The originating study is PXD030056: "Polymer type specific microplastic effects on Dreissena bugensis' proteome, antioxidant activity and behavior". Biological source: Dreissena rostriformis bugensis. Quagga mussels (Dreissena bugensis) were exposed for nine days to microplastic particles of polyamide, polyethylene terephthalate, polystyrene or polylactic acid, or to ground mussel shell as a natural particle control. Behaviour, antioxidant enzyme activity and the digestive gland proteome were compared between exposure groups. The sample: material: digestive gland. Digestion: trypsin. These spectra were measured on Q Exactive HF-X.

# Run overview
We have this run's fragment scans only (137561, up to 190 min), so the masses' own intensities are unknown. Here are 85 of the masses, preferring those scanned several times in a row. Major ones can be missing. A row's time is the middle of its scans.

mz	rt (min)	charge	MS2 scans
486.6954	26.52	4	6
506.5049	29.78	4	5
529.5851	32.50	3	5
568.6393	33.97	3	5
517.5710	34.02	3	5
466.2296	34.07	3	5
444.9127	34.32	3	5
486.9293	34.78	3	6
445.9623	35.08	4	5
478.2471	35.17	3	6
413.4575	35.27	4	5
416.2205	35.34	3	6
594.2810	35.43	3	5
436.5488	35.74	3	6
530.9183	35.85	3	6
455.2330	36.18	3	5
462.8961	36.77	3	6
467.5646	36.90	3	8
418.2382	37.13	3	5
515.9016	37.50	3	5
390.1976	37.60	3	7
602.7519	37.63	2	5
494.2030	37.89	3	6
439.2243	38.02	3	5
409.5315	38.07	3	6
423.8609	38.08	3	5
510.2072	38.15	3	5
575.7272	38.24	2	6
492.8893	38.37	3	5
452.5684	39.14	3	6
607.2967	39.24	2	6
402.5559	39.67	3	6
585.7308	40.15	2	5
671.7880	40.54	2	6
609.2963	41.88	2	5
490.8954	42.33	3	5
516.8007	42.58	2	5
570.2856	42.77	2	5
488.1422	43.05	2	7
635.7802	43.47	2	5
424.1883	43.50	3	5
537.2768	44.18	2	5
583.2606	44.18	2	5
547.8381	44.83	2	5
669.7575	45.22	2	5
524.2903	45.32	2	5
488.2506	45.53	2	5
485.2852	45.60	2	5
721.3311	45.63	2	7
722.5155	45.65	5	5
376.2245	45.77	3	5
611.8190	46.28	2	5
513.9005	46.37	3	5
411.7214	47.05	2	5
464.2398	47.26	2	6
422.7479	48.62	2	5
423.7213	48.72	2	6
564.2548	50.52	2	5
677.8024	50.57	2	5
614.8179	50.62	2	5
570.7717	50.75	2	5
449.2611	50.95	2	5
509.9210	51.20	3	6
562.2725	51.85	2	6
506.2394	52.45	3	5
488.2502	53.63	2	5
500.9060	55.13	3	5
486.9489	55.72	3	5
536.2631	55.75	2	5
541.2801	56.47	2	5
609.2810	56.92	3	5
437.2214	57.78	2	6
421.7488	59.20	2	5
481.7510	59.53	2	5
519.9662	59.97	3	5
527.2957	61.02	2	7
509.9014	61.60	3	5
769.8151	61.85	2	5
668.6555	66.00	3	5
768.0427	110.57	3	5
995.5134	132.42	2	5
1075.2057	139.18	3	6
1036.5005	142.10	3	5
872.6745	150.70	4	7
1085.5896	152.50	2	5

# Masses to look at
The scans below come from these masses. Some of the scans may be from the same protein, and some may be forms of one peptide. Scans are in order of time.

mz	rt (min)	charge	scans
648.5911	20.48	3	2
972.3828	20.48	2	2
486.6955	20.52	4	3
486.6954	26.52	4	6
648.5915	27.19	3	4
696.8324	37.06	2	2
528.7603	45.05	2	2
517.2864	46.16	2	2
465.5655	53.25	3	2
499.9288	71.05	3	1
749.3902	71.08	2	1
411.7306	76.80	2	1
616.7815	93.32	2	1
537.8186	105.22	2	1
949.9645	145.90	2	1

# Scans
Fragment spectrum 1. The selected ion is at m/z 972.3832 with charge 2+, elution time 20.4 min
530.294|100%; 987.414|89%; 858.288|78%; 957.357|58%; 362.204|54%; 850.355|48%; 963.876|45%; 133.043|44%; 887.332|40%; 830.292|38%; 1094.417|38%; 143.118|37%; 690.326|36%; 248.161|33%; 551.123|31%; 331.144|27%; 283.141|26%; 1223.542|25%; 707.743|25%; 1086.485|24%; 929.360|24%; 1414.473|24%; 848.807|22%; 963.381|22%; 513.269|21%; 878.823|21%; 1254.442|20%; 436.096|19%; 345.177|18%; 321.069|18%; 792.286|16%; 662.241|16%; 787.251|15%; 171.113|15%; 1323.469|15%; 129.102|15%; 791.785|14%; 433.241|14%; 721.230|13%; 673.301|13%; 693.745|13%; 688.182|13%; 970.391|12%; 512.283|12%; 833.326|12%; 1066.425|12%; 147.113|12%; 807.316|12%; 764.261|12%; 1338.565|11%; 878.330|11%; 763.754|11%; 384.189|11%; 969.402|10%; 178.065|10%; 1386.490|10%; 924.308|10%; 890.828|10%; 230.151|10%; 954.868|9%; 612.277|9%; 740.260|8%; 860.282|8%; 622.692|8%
Assignments: y1 +K (147.113); y2 +T (248.161); y3 +N (362.204); y4 +A (433.241); y5 +P (530.294); y6 +C[Carbamidomethyl] (690.326); y7 +C[Carbamidomethyl] (850.355); y8 +H (987.414); y9 +V (1086.485); y10 +H (1223.542); y10^2 (612.277); y11 +D (1338.565); y13^2 +C[Carbamidomethyl]D (807.316); y14^2 +C[Carbamidomethyl] (887.332); b2 +AV (171.113); b3 +C[Carbamidomethyl] (331.144); b6 +C[Carbamidomethyl]DD (721.230); b7 +H (858.288); b8 +V (957.357); b9 +H (1094.417); b10 +C[Carbamidomethyl] (1254.442); b11 +C[Carbamidomethyl] (1414.473); b11^2 (707.743); b13^2 +PA (791.785); b14^2 +N (848.807); y1-18 (129.102); y2-18 (230.151); y3-17 (345.177); y5-18 (512.283); y5-17 (513.269); y6-17 (673.301); y7-17 (833.326); y8-18 (969.402); y8-17 (970.391); y14-18^2 (878.330); y14-17^2 (878.823); b15-17^2 (890.828); a2 (143.118); a7 (830.292); a8 (929.360); a9 (1066.425); a11 (1386.490); p-18^2 (963.381); p-17^2 (963.876); int PAN (283.141); int C[Carbamidomethyl]C[Carbamidomethyl] (321.069); int PANT (384.189); int C[Carbamidomethyl]C[Carbamidomethyl]D (436.096); int C[Carbamidomethyl]C[Carbamidomethyl]DD (551.123); immonium C(cam) (133.043); b13^2 iso1 (792.286)
Candidates, best first:
* AVC[Carbamidomethyl]C[Carbamidomethyl]DDHVHC[Carbamidomethyl]C[Carbamidomethyl]PANTK	75%

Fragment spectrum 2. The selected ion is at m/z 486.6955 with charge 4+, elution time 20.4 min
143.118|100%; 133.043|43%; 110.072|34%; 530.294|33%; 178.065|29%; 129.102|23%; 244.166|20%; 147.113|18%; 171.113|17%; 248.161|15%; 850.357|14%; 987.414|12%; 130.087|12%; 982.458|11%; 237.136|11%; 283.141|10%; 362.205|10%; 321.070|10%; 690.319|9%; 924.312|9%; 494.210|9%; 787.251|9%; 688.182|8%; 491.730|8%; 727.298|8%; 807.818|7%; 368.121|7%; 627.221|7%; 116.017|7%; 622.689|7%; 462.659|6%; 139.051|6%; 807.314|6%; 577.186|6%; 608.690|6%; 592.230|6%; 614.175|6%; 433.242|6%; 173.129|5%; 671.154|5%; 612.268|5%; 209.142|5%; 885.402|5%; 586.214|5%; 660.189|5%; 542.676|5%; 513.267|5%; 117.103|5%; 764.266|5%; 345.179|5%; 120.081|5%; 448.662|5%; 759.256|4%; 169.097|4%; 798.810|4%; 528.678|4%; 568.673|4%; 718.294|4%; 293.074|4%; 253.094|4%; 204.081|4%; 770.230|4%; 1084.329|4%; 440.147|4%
Assignments: y1 +K (147.113); y2 +T (248.161); y3 +N (362.205); y4 +A (433.242); y5 +P (530.294); y6 +C[Carbamidomethyl] (690.319); y7 +C[Carbamidomethyl] (850.357); y8 +H (987.414); y8^2 (494.210); y10^2 +HV (612.268); y12^2 +DD (727.298); y13^2 +C[Carbamidomethyl] (807.314); b2 +AV (171.113); y1-18 (129.102); y1-17 (130.087); y3-17 (345.179); y5-17 (513.267); y12-18^2 (718.294); y13-17^2 (798.810); a2 (143.118); int PA (169.097); int HV-28 (209.142); int HV (237.136); int DH (253.094); int PAN (283.141); int C[Carbamidomethyl]C[Carbamidomethyl]-28 (293.074); int C[Carbamidomethyl]C[Carbamidomethyl] (321.070); int DDH (368.121); immonium H (110.072); immonium C(cam) (133.043); y13^2 iso1 (807.818)
Candidates, best first:
* AVC[Carbamidomethyl]C[Carbamidomethyl]DDHVHC[Carbamidomethyl]C[Carbamidomethyl]PANTK	75%

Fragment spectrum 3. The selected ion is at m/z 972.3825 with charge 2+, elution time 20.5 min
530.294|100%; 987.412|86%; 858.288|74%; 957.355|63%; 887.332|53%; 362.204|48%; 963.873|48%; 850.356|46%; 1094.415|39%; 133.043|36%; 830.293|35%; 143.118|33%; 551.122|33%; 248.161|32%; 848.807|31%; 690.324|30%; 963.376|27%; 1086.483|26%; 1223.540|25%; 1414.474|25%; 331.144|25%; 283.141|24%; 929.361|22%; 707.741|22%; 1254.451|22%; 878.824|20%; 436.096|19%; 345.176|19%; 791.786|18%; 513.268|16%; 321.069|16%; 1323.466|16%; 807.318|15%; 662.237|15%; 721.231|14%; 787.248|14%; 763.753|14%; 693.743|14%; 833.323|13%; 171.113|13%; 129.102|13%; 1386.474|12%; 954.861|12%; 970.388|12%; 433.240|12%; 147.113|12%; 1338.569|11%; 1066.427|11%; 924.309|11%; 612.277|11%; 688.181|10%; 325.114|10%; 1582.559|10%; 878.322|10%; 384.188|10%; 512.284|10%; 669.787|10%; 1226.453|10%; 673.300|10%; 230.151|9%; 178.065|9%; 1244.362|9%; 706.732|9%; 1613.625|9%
Assignments: y1 +K (147.113); y2 +T (248.161); y3 +N (362.204); y4 +A (433.240); y5 +P (530.294); y6 +C[Carbamidomethyl] (690.324); y7 +C[Carbamidomethyl] (850.356); y8 +H (987.412); y9 +V (1086.483); y10 +H (1223.540); y10^2 (612.277); y11 +D (1338.569); y11^2 (669.787); y13 +C[Carbamidomethyl]D (1613.625); y13^2 (807.318); y14^2 +C[Carbamidomethyl] (887.332); b2 +AV (171.113); b3 +C[Carbamidomethyl] (331.144); b6 +C[Carbamidomethyl]DD (721.231); b7 +H (858.288); b8 +V (957.355); b9 +H (1094.415); b10 +C[Carbamidomethyl] (1254.451); b11 +C[Carbamidomethyl] (1414.474); b11^2 (707.741); b13 +PA (1582.559); b13^2 (791.786); b14^2 +N (848.807); y1-18 (129.102); y2-18 (230.151); y3-17 (345.176); y5-18 (512.284); y5-17 (513.268); y6-17 (673.300); y7-17 (833.323); y8-17 (970.388); y14-18^2 (878.322); y14-17^2 (878.824); a2 (143.118); a7 (830.293); a8 (929.361); a9 (1066.427); a10 (1226.453); a11 (1386.474); p-18^2 (963.376); p-17^2 (963.873); int PAN (283.141); int C[Carbamidomethyl]C[Carbamidomethyl] (321.069); int PANT (384.188); int C[Carbamidomethyl]C[Carbamidomethyl]D (436.096); int C[Carbamidomethyl]C[Carbamidomethyl]DD (551.122); immonium C(cam) (133.043)
Candidates, best first:
* AVC[Carbamidomethyl]C[Carbamidomethyl]DDHVHC[Carbamidomethyl]C[Carbamidomethyl]PANTK	75%

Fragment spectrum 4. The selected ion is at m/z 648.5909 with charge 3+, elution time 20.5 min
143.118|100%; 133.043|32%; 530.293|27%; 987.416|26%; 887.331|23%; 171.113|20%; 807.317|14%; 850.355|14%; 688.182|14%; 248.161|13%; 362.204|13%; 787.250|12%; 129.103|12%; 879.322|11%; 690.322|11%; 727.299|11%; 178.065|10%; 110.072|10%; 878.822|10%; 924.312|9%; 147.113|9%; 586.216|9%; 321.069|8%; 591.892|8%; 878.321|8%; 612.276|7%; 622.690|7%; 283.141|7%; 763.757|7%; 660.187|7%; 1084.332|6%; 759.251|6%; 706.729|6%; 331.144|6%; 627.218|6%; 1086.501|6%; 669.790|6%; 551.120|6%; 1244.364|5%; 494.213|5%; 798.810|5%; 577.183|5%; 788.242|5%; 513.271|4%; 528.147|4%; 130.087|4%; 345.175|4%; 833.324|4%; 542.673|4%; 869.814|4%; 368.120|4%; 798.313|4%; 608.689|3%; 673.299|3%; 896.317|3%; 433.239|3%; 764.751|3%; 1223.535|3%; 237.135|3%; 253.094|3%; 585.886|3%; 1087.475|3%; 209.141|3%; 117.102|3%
Assignments: y1 +K (147.113); y2 +T (248.161); y3 +N (362.204); y4 +A (433.239); y5 +P (530.293); y6 +C[Carbamidomethyl] (690.322); y7 +C[Carbamidomethyl] (850.355); y8 +H (987.416); y8^2 (494.213); y10 +HV (1223.535); y10^2 (612.276); y11^2 +D (669.790); y12^2 +D (727.299); y13^2 +C[Carbamidomethyl] (807.317); y14^2 +C[Carbamidomethyl] (887.331); y14^3 (591.892); b2 +AV (171.113); b3 +C[Carbamidomethyl] (331.144); y1-18 (129.103); y1-17 (130.087); y3-17 (345.175); y5-17 (513.271); y6-17 (673.299); y7-17 (833.324); y13-18^2 (798.313); y13-17^2 (798.810); y14-18^2 (878.321); y14-17^2 (878.822); a2 (143.118); int HV-28 (209.141); int HV (237.135); int DH (253.094); int PAN (283.141); int C[Carbamidomethyl]C[Carbamidomethyl] (321.069); int DDH (368.120); int C[Carbamidomethyl]DDH (528.147); int C[Carbamidomethyl]C[Carbamidomethyl]DD (551.120); immonium H (110.072); immonium C(cam) (133.043); y14-17^2 iso1 (879.322)
Candidates, best first:
* AVC[Carbamidomethyl]C[Carbamidomethyl]DDHVHC[Carbamidomethyl]C[Carbamidomethyl]PANTK	75%

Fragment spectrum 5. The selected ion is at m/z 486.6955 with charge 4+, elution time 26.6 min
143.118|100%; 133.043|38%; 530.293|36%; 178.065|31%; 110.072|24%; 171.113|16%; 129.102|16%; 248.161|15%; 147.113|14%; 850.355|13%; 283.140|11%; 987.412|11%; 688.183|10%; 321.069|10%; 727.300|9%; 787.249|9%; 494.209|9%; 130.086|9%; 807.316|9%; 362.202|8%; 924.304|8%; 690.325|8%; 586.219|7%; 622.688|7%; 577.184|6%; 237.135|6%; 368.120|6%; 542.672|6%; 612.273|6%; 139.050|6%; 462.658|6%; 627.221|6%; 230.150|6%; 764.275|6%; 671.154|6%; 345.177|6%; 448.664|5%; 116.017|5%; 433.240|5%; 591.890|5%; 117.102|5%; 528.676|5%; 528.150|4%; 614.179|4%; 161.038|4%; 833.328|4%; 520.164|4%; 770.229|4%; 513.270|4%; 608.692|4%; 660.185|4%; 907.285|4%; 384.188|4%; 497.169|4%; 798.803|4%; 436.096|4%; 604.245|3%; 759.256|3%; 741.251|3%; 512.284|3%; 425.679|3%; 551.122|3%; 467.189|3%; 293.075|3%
Assignments: y1 +K (147.113); y2 +T (248.161); y3 +N (362.202); y4 +A (433.240); y5 +P (530.293); y6 +C[Carbamidomethyl] (690.325); y7 +C[Carbamidomethyl] (850.355); y7^2 (425.679); y8 +H (987.412); y8^2 (494.209); y10^2 +HV (612.273); y12^2 +DD (727.300); y13^2 +C[Carbamidomethyl] (807.316); y14^3 +C[Carbamidomethyl] (591.890); b2 +AV (171.113); y1-18 (129.102); y1-17 (130.086); y2-18 (230.150); y3-17 (345.177); y5-18 (512.284); y5-17 (513.270); y7-17 (833.328); y13-17^2 (798.803); a2 (143.118); int HV (237.135); int PAN (283.140); int C[Carbamidomethyl]C[Carbamidomethyl]-28 (293.075); int C[Carbamidomethyl]C[Carbamidomethyl] (321.069); int DDH (368.120); int PANT (384.188); int C[Carbamidomethyl]C[Carbamidomethyl]D (436.096); int DDHV (467.189); int C[Carbamidomethyl]DDH (528.150); int C[Carbamidomethyl]C[Carbamidomethyl]DD (551.122); immonium H (110.072); immonium C(cam) (133.043)
Candidates, best first:
* AVC[Carbamidomethyl]C[Carbamidomethyl]DDHVHC[Carbamidomethyl]C[Carbamidomethyl]PANTK	75%

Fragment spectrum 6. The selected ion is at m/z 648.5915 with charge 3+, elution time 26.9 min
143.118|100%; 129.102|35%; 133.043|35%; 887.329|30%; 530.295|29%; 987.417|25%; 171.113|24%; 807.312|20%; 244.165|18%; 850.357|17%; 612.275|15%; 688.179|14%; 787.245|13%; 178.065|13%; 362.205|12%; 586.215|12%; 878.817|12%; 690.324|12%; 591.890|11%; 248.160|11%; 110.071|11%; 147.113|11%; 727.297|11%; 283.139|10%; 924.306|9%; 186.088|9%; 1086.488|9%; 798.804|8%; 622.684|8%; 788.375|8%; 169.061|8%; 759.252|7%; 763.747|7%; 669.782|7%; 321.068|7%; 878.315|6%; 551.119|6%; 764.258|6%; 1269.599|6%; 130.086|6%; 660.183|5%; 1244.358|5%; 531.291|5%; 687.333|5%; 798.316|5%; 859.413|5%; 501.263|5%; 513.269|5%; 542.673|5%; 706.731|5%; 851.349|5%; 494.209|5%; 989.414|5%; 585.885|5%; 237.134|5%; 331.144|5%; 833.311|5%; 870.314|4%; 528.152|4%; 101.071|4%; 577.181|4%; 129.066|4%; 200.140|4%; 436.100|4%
Assignments: y1 +K (147.113); y2 +T (248.160); y3 +N (362.205); y5 +PA (530.295); y6 +C[Carbamidomethyl] (690.324); y7 +C[Carbamidomethyl] (850.357); y8 +H (987.417); y8^2 (494.209); y9 +V (1086.488); y10^2 +H (612.275); y11^2 +D (669.782); y12^2 +D (727.297); y13^2 +C[Carbamidomethyl] (807.312); y14^2 +C[Carbamidomethyl] (887.329); y14^3 (591.890); b2 +AV (171.113); b3 +C[Carbamidomethyl] (331.144); y1-18 (129.102); y1-17 (130.086); y5-17 (513.269); y13-18^2 (798.316); y13-17^2 (798.804); y14-18^2 (878.315); y14-17^2 (878.817); a2 (143.118); int AN (186.088); int HV (237.134); int PAN (283.139); int C[Carbamidomethyl]C[Carbamidomethyl] (321.068); int C[Carbamidomethyl]DDH (528.152); int C[Carbamidomethyl]C[Carbamidomethyl]DD (551.119); immonium H (110.071); immonium C(cam) (133.043)
Candidates, best first:
* AVC[Carbamidomethyl]C[Carbamidomethyl]DDHVHC[Carbamidomethyl]C[Carbamidomethyl]PANTK	75%

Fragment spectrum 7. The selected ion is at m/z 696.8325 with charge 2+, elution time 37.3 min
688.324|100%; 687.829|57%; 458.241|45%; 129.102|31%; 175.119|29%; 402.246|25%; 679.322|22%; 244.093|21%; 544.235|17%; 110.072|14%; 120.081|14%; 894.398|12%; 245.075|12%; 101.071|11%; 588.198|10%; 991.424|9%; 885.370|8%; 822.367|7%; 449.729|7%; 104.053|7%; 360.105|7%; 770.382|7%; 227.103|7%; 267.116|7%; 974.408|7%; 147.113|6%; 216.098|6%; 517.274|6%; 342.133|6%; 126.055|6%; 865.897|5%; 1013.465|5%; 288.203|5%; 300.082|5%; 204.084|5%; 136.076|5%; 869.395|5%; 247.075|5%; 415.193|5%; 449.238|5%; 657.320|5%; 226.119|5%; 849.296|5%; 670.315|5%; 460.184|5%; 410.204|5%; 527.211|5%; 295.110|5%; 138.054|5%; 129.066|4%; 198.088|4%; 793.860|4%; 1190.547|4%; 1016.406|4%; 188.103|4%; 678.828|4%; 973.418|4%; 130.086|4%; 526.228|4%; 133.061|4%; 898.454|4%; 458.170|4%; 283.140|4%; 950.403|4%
Assignments: no ion series assigned
Candidates, best first: no confident match

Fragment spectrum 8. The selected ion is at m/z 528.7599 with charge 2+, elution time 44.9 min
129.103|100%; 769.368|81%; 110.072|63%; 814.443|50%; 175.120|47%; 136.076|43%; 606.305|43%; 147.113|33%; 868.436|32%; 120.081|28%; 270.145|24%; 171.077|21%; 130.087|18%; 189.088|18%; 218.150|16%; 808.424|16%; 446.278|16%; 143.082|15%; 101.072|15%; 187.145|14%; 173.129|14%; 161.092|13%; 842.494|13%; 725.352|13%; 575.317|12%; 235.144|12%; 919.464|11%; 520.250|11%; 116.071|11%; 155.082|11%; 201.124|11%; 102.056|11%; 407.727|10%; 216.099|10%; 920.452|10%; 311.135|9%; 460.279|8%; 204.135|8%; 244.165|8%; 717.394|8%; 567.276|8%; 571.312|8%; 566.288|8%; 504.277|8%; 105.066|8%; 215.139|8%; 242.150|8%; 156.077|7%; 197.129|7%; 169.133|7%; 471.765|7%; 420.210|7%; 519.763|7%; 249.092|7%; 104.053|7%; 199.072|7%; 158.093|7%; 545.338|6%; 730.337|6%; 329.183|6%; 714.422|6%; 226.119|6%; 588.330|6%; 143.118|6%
Assignments: y1 +R (175.120); y4 +TAV (446.278); y5 +C[Carbamidomethyl] (606.305); y6 +Y (769.368); y7 +V (868.436); b2 +ST (189.088); y1-17 (158.093); b2-18 (171.077); b3-18 (270.145); a2 (161.092); p-17^2 (520.250); immonium Y (136.076)
Candidates, best first:
* STVYC[Carbamidomethyl]TAVR	99%
Protein: ERAP1-like C-terminal domain-containing protein (DPMN_005032, A0A9D4MRX4, Dreissena polymorpha)

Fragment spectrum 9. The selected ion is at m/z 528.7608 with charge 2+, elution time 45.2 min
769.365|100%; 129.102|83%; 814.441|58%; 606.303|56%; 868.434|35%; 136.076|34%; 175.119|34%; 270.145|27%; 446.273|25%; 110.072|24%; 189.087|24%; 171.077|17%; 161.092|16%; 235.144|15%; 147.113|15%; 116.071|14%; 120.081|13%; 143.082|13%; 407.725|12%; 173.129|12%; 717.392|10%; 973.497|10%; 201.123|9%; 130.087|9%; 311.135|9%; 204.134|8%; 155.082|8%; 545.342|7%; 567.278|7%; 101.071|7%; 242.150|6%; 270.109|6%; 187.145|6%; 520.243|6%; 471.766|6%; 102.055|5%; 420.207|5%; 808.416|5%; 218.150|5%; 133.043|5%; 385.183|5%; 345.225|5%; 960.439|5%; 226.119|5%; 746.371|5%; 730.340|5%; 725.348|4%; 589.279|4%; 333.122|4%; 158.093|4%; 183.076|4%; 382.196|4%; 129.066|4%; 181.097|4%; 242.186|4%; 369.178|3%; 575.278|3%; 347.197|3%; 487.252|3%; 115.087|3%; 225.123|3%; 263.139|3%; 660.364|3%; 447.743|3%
Same precursor as scan 8 and at about the same time. Shared peaks include scan 8's b2, y1, y4, y5, y6 and y7.
Assignments: y1 +R (175.119); y3 +AV (345.225); y4 +T (446.273); y5 +C[Carbamidomethyl] (606.303); y6 +Y (769.365); y6^2 (385.183); y7 +V (868.434); b2 +ST (189.087); y1-17 (158.093); y5-17 (589.279); b2-18 (171.077); b3-18 (270.145); a2 (161.092); p-17^2 (520.243); int TV-28 (173.129); int TV (201.123); int VY-28 (235.144); int VY (263.139); int C[Carbamidomethyl]TA (333.122); immonium C(cam) (133.043); immonium Y (136.076)
Candidates, best first:
* STVYC[Carbamidomethyl]TAVR	99%
Protein: ERAP1-like C-terminal domain-containing protein (DPMN_005032, A0A9D4MRX4, Dreissena polymorpha)

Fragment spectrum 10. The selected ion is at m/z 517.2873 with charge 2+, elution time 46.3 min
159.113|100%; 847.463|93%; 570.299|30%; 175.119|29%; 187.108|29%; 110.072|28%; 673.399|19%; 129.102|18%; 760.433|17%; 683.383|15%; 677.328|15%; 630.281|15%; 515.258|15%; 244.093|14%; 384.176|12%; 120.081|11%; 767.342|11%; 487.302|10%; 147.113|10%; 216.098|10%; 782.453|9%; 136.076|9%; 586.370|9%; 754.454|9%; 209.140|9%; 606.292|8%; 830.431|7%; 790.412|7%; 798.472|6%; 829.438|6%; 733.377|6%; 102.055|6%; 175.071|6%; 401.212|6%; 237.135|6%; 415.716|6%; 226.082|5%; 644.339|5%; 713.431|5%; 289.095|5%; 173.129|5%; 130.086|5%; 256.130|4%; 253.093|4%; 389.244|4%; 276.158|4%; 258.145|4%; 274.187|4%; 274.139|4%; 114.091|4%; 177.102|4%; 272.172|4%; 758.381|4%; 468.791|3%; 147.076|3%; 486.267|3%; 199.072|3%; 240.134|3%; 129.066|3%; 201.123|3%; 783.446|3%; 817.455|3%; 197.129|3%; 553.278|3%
Assignments: no ion series assigned
Candidates, best first: unassigned
Several fragments fit a peptide of similar m/z: RQGIDLVHDNPER, 3+, precursor 516.93. Ions: y1 (175.119); y3 (401.212); y4 (515.258); b5 (570.299); y5 (630.281); b6 (683.383); y6 (767.342); b7 (782.453)

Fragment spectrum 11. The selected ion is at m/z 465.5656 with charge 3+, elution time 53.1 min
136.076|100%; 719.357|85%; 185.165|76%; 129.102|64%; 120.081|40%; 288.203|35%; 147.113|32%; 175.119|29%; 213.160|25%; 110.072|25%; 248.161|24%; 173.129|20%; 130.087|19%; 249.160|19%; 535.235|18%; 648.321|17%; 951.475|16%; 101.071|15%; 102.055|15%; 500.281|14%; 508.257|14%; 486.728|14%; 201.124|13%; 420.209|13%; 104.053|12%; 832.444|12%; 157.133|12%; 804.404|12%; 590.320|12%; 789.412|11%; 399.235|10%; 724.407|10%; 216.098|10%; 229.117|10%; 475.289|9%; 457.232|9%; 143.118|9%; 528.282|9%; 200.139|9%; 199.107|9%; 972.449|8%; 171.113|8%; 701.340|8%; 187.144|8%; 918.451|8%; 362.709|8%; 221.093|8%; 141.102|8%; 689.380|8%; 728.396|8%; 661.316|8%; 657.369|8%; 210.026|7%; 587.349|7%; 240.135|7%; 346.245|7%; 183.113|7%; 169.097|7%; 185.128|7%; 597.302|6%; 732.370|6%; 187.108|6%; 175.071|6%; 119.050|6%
Assignments: y1 +K (147.113); y3 +AK (346.245); y4 +E (475.289); y5 +D (590.320); y6 +V (689.380); y7 +D (804.404); y8 +F (951.475); b2 +ID (229.117); y1-18 (129.102); y1-17 (130.087); a2 (201.124); immonium Q (101.071); immonium E (102.055); immonium F (120.081)
Candidates, best first:
* IDSQFDVDEAKK	98%
Protein: Calponin-homology (CH) domain-containing protein (DPMN_050050, A0A9D4CH89, Dreissena polymorpha)
Probable co-eluting peptide: VIALDGDTK, 2+, precursor 466.26. Ions: b2 (213.160); y2 (248.161); y4 (420.209); y5 (535.235); y6 (648.321); y7 (719.357); y8 (832.444)

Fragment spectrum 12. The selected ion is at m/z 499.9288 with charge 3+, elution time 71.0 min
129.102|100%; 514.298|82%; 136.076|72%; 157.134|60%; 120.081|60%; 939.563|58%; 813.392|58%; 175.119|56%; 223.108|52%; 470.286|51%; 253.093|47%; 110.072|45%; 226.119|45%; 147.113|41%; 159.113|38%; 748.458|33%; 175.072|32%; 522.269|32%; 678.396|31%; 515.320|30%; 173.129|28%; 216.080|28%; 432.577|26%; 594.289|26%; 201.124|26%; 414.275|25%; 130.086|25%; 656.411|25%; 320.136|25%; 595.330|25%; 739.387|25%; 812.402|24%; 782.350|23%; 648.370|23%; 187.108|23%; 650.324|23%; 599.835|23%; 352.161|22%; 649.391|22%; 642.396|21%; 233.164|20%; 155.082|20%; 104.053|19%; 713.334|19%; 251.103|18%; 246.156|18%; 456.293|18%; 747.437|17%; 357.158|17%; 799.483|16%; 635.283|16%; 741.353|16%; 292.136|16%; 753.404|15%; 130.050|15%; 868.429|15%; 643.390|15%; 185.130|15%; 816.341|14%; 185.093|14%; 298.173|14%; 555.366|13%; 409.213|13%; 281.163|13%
Assignments: y1 +R (175.119); y4 +PIE (514.298); y5 +K (642.396); y8 +PSI (939.563); y8^2 (470.286); y11^2 +GAM (599.835); y12^3 +P (432.577); a2 (175.072); immonium M (104.053)
Candidates, best first:
* DSPGAMPSIKPIER	90%
Protein: Major facilitator superfamily (MFS) profile domain-containing protein (DPMN_078907, A0A9D3YTF6, Dreissena polymorpha)

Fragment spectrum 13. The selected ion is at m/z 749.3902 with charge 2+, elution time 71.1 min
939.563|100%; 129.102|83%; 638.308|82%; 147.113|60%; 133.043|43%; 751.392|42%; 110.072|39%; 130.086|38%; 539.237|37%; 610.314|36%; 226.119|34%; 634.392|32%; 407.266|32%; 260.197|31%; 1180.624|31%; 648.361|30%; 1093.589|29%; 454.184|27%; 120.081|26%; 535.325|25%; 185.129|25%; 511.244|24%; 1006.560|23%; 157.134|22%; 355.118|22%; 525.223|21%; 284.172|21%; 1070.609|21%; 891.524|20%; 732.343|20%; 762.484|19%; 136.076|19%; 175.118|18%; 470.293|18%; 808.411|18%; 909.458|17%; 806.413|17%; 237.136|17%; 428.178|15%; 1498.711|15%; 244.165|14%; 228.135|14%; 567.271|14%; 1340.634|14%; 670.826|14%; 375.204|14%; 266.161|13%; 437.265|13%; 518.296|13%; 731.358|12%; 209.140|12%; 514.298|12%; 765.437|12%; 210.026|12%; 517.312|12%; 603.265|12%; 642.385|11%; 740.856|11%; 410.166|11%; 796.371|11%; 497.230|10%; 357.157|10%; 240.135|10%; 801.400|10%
Same neutral mass as scan 12, at another charge and at about the same time. Shared peaks include that scan's y1, y4, y5, y8 and y8^2.
Assignments: y1 +R (175.118); y4 +PIE (514.298); y5 +K (642.385); y8 +PSI (939.563); y8^2 (470.293); y9 +M (1070.609); y12^2 +PGA (648.361); b5 (428.178); b5-18 (410.166)
Candidates, best first:
* DSPGAMPSIKPIER	90%
Protein: Major facilitator superfamily (MFS) profile domain-containing protein (DPMN_078907, A0A9D3YTF6, Dreissena polymorpha)
Probable co-eluting peptide: LAGC[Carbamidomethyl]HVIGTC[Carbamidomethyl]SSDEKVQFLK, 3+, precursor 750.37. Ions: y1 (147.113); b2 (185.129); y2 (260.197); y3 (407.266); y4 (535.325); b5 (539.237); y5 (634.392); b6 (638.308); b7 (751.392); y6 (762.484); b8 (808.411); b9 (909.458); y8 (1006.560); y9 (1093.589); y10 (1180.624)

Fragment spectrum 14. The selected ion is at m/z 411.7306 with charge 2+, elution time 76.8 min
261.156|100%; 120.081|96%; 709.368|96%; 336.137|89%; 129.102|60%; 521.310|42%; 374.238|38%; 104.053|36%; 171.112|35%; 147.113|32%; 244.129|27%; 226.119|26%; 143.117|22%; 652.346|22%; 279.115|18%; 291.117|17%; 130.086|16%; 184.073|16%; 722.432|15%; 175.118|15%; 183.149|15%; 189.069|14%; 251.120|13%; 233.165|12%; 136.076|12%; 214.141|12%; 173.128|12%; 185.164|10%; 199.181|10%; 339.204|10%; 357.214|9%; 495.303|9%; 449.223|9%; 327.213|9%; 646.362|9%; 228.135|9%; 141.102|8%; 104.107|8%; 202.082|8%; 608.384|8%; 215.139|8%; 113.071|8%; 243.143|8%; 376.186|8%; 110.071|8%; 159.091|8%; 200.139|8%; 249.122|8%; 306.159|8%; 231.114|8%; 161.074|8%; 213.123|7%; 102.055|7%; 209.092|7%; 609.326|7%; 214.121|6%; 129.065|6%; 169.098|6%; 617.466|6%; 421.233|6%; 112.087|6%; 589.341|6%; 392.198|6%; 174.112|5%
Assignments: y1 +K (147.113); y2 +N (261.156); y3 +L (374.238); y4 +F (521.310); y5 +M (652.346); y6 +G (709.368); b2 +IG (171.112); b4 +MF (449.223); y1-18 (129.102); y1-17 (130.086); y2-18 (243.143); y2-17 (244.129); y3-17 (357.214); a2 (143.117); int GM-28 (161.074); int GM (189.069); int LN-28 (200.139); int LN (228.135); int MF-28 (251.120); int MF (279.115); int GMF (336.137); int MFL (392.198); immonium M (104.053); immonium F (120.081)
Candidates, best first:
* IGMFLNK	99%
Protein: Calponin-homology (CH) domain-containing protein (DPMN_050050, A0A9D4CH89, Dreissena polymorpha)

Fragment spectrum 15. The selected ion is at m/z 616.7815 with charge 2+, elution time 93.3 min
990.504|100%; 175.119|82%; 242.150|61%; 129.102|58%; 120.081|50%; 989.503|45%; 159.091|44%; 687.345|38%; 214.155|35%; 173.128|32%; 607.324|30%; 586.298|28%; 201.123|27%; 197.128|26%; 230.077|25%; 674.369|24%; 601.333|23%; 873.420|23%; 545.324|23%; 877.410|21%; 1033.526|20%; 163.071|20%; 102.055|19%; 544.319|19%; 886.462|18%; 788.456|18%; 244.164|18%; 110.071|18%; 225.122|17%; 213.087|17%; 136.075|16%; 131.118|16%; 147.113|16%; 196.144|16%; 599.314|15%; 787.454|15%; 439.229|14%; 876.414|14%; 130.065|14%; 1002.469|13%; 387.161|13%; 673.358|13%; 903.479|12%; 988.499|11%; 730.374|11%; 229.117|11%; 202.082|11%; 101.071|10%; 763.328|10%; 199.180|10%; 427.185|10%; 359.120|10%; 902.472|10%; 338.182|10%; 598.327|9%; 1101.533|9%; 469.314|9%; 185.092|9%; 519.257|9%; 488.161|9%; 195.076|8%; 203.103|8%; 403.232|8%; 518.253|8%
Assignments: y1 +R (175.119); y2 +Y (338.182); y3 +T (439.229); y4 +F (586.298); y5 +T (687.345); y6 +W (873.420); y7 +E (1002.469); b2-18 (213.087); a1 (102.055); a2 (203.103); immonium F (120.081); immonium Y (136.075); immonium W (159.091)
Candidates, best first:
* ETEWTFTYR	99%
Protein: ERAP1-like C-terminal domain-containing protein (DPMN_005032, A0A9D4MRX4, Dreissena polymorpha)

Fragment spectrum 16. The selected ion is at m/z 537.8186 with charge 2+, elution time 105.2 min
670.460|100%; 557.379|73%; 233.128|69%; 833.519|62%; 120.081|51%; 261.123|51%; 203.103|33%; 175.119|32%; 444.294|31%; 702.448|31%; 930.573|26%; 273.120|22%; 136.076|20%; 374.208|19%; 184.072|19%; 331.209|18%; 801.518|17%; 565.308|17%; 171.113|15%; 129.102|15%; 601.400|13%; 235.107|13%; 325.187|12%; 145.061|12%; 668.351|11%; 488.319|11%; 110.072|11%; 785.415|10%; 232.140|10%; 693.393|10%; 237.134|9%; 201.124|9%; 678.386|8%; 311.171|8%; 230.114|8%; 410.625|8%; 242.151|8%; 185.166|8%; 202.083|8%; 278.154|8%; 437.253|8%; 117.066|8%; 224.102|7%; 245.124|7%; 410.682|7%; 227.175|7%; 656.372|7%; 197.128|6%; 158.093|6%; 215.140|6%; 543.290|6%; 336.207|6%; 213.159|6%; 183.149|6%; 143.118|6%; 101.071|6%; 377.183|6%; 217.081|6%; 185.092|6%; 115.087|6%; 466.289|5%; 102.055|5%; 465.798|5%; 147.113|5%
Assignments: y1 +R (175.119); y2 +G (232.140); y3 +V (331.209); y4 +L (444.294); y5 +L (557.379); y6 +L (670.460); y7 +Y (833.519); y8 +P (930.573); y8^2 (465.798); b2 +GS (145.061); y1-17 (158.093); b3-18 (224.102); a2 (117.066); int PYL (374.208); immonium Y (136.076)
Candidates, best first:
* GSPYLLLVGR	99%
Protein: Major facilitator superfamily (MFS) profile domain-containing protein (DPMN_078907, A0A9D3YTF6, Dreissena polymorpha)

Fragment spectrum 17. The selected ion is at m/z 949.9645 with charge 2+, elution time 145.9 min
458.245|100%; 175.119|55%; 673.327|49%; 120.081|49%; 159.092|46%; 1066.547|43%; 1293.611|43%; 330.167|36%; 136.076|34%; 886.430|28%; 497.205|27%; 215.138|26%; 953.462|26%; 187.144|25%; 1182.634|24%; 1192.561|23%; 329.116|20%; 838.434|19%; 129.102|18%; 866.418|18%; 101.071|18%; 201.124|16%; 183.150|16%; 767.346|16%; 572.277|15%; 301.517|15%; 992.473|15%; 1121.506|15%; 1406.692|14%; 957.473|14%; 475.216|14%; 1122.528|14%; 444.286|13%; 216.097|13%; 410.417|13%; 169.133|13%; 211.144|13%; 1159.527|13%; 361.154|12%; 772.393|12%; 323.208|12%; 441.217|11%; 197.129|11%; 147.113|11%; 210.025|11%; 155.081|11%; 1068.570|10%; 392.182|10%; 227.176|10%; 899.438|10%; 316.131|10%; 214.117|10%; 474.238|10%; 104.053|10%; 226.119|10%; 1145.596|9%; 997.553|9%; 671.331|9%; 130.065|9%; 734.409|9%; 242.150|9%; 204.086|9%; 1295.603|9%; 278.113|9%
Assignments: y1 +R (175.119); y3 +PW (458.245); y7 (992.473); y9 +AE (1192.561); y10 +T (1293.611); y11 +L (1406.692); y14^2 +LDY (899.438); b2 +TL (215.138); b3 +D (330.167); y3-17 (441.217); b2-18 (197.129); b4-18 (475.216); a2 (187.144); int LDY (392.182); immonium Y (136.076); immonium W (159.092)
Candidates, best first:
* TLDYLTAEEEYIPWR	99%
Protein: ERAP1-like C-terminal domain-containing protein (DPMN_005032, A0A9D4MRX4, Dreissena polymorpha)

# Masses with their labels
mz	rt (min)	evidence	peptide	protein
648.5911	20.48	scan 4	AVC[Carbamidomethyl]C[Carbamidomethyl]DDHVHC[Carbamidomethyl]C[Carbamidomethyl]PANTK (uncertain)	-
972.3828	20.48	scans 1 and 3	AVC[Carbamidomethyl]C[Carbamidomethyl]DDHVHC[Carbamidomethyl]C[Carbamidomethyl]PANTK (uncertain)	-
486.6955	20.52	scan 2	AVC[Carbamidomethyl]C[Carbamidomethyl]DDHVHC[Carbamidomethyl]C[Carbamidomethyl]PANTK (uncertain)	-
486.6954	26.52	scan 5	AVC[Carbamidomethyl]C[Carbamidomethyl]DDHVHC[Carbamidomethyl]C[Carbamidomethyl]PANTK (uncertain)	-
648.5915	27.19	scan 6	AVC[Carbamidomethyl]C[Carbamidomethyl]DDHVHC[Carbamidomethyl]C[Carbamidomethyl]PANTK (uncertain)	-
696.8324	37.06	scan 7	unknown	-
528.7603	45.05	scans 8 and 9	STVYC[Carbamidomethyl]TAVR	ERAP1-like C-terminal domain-containing protein (A0A9D4MRX4)
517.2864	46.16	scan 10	unknown	-
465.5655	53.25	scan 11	IDSQFDVDEAKK	Calponin-homology (CH) domain-containing protein (A0A9D4CH89)
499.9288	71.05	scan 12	DSPGAMPSIKPIER	Major facilitator superfamily (MFS) profile domain-containing protein (A0A9D3YTF6)
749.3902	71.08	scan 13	DSPGAMPSIKPIER	Major facilitator superfamily (MFS) profile domain-containing protein (A0A9D3YTF6)
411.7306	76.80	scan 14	IGMFLNK	Calponin-homology (CH) domain-containing protein (A0A9D4CH89)
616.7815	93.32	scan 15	ETEWTFTYR	ERAP1-like C-terminal domain-containing protein (A0A9D4MRX4)
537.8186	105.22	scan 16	GSPYLLLVGR	Major facilitator superfamily (MFS) profile domain-containing protein (A0A9D3YTF6)
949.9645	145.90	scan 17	TLDYLTAEEEYIPWR	ERAP1-like C-terminal domain-containing protein (A0A9D4MRX4)

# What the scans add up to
- Scans 8, 9, 15 and 17: 3 peptides of ERAP1-like C-terminal domain-containing protein (DPMN_005032, A0A9D4MRX4, Dreissena polymorpha). These scans cover residues 159-173, 256-264 and 268-276 of its 429 residues.
- Scans 11 and 14: 2 peptides of Calponin-homology (CH) domain-containing protein (DPMN_050050, A0A9D4CH89, Dreissena polymorpha). These scans cover residues 19-30 and 106-112 of its 148 residues.
- Scans 12, 13 and 16: 2 peptides of Major facilitator superfamily (MFS) profile domain-containing protein (DPMN_078907, A0A9D3YTF6, Dreissena polymorpha). These scans cover residues 253-262 and 347-360 of its 622 residues.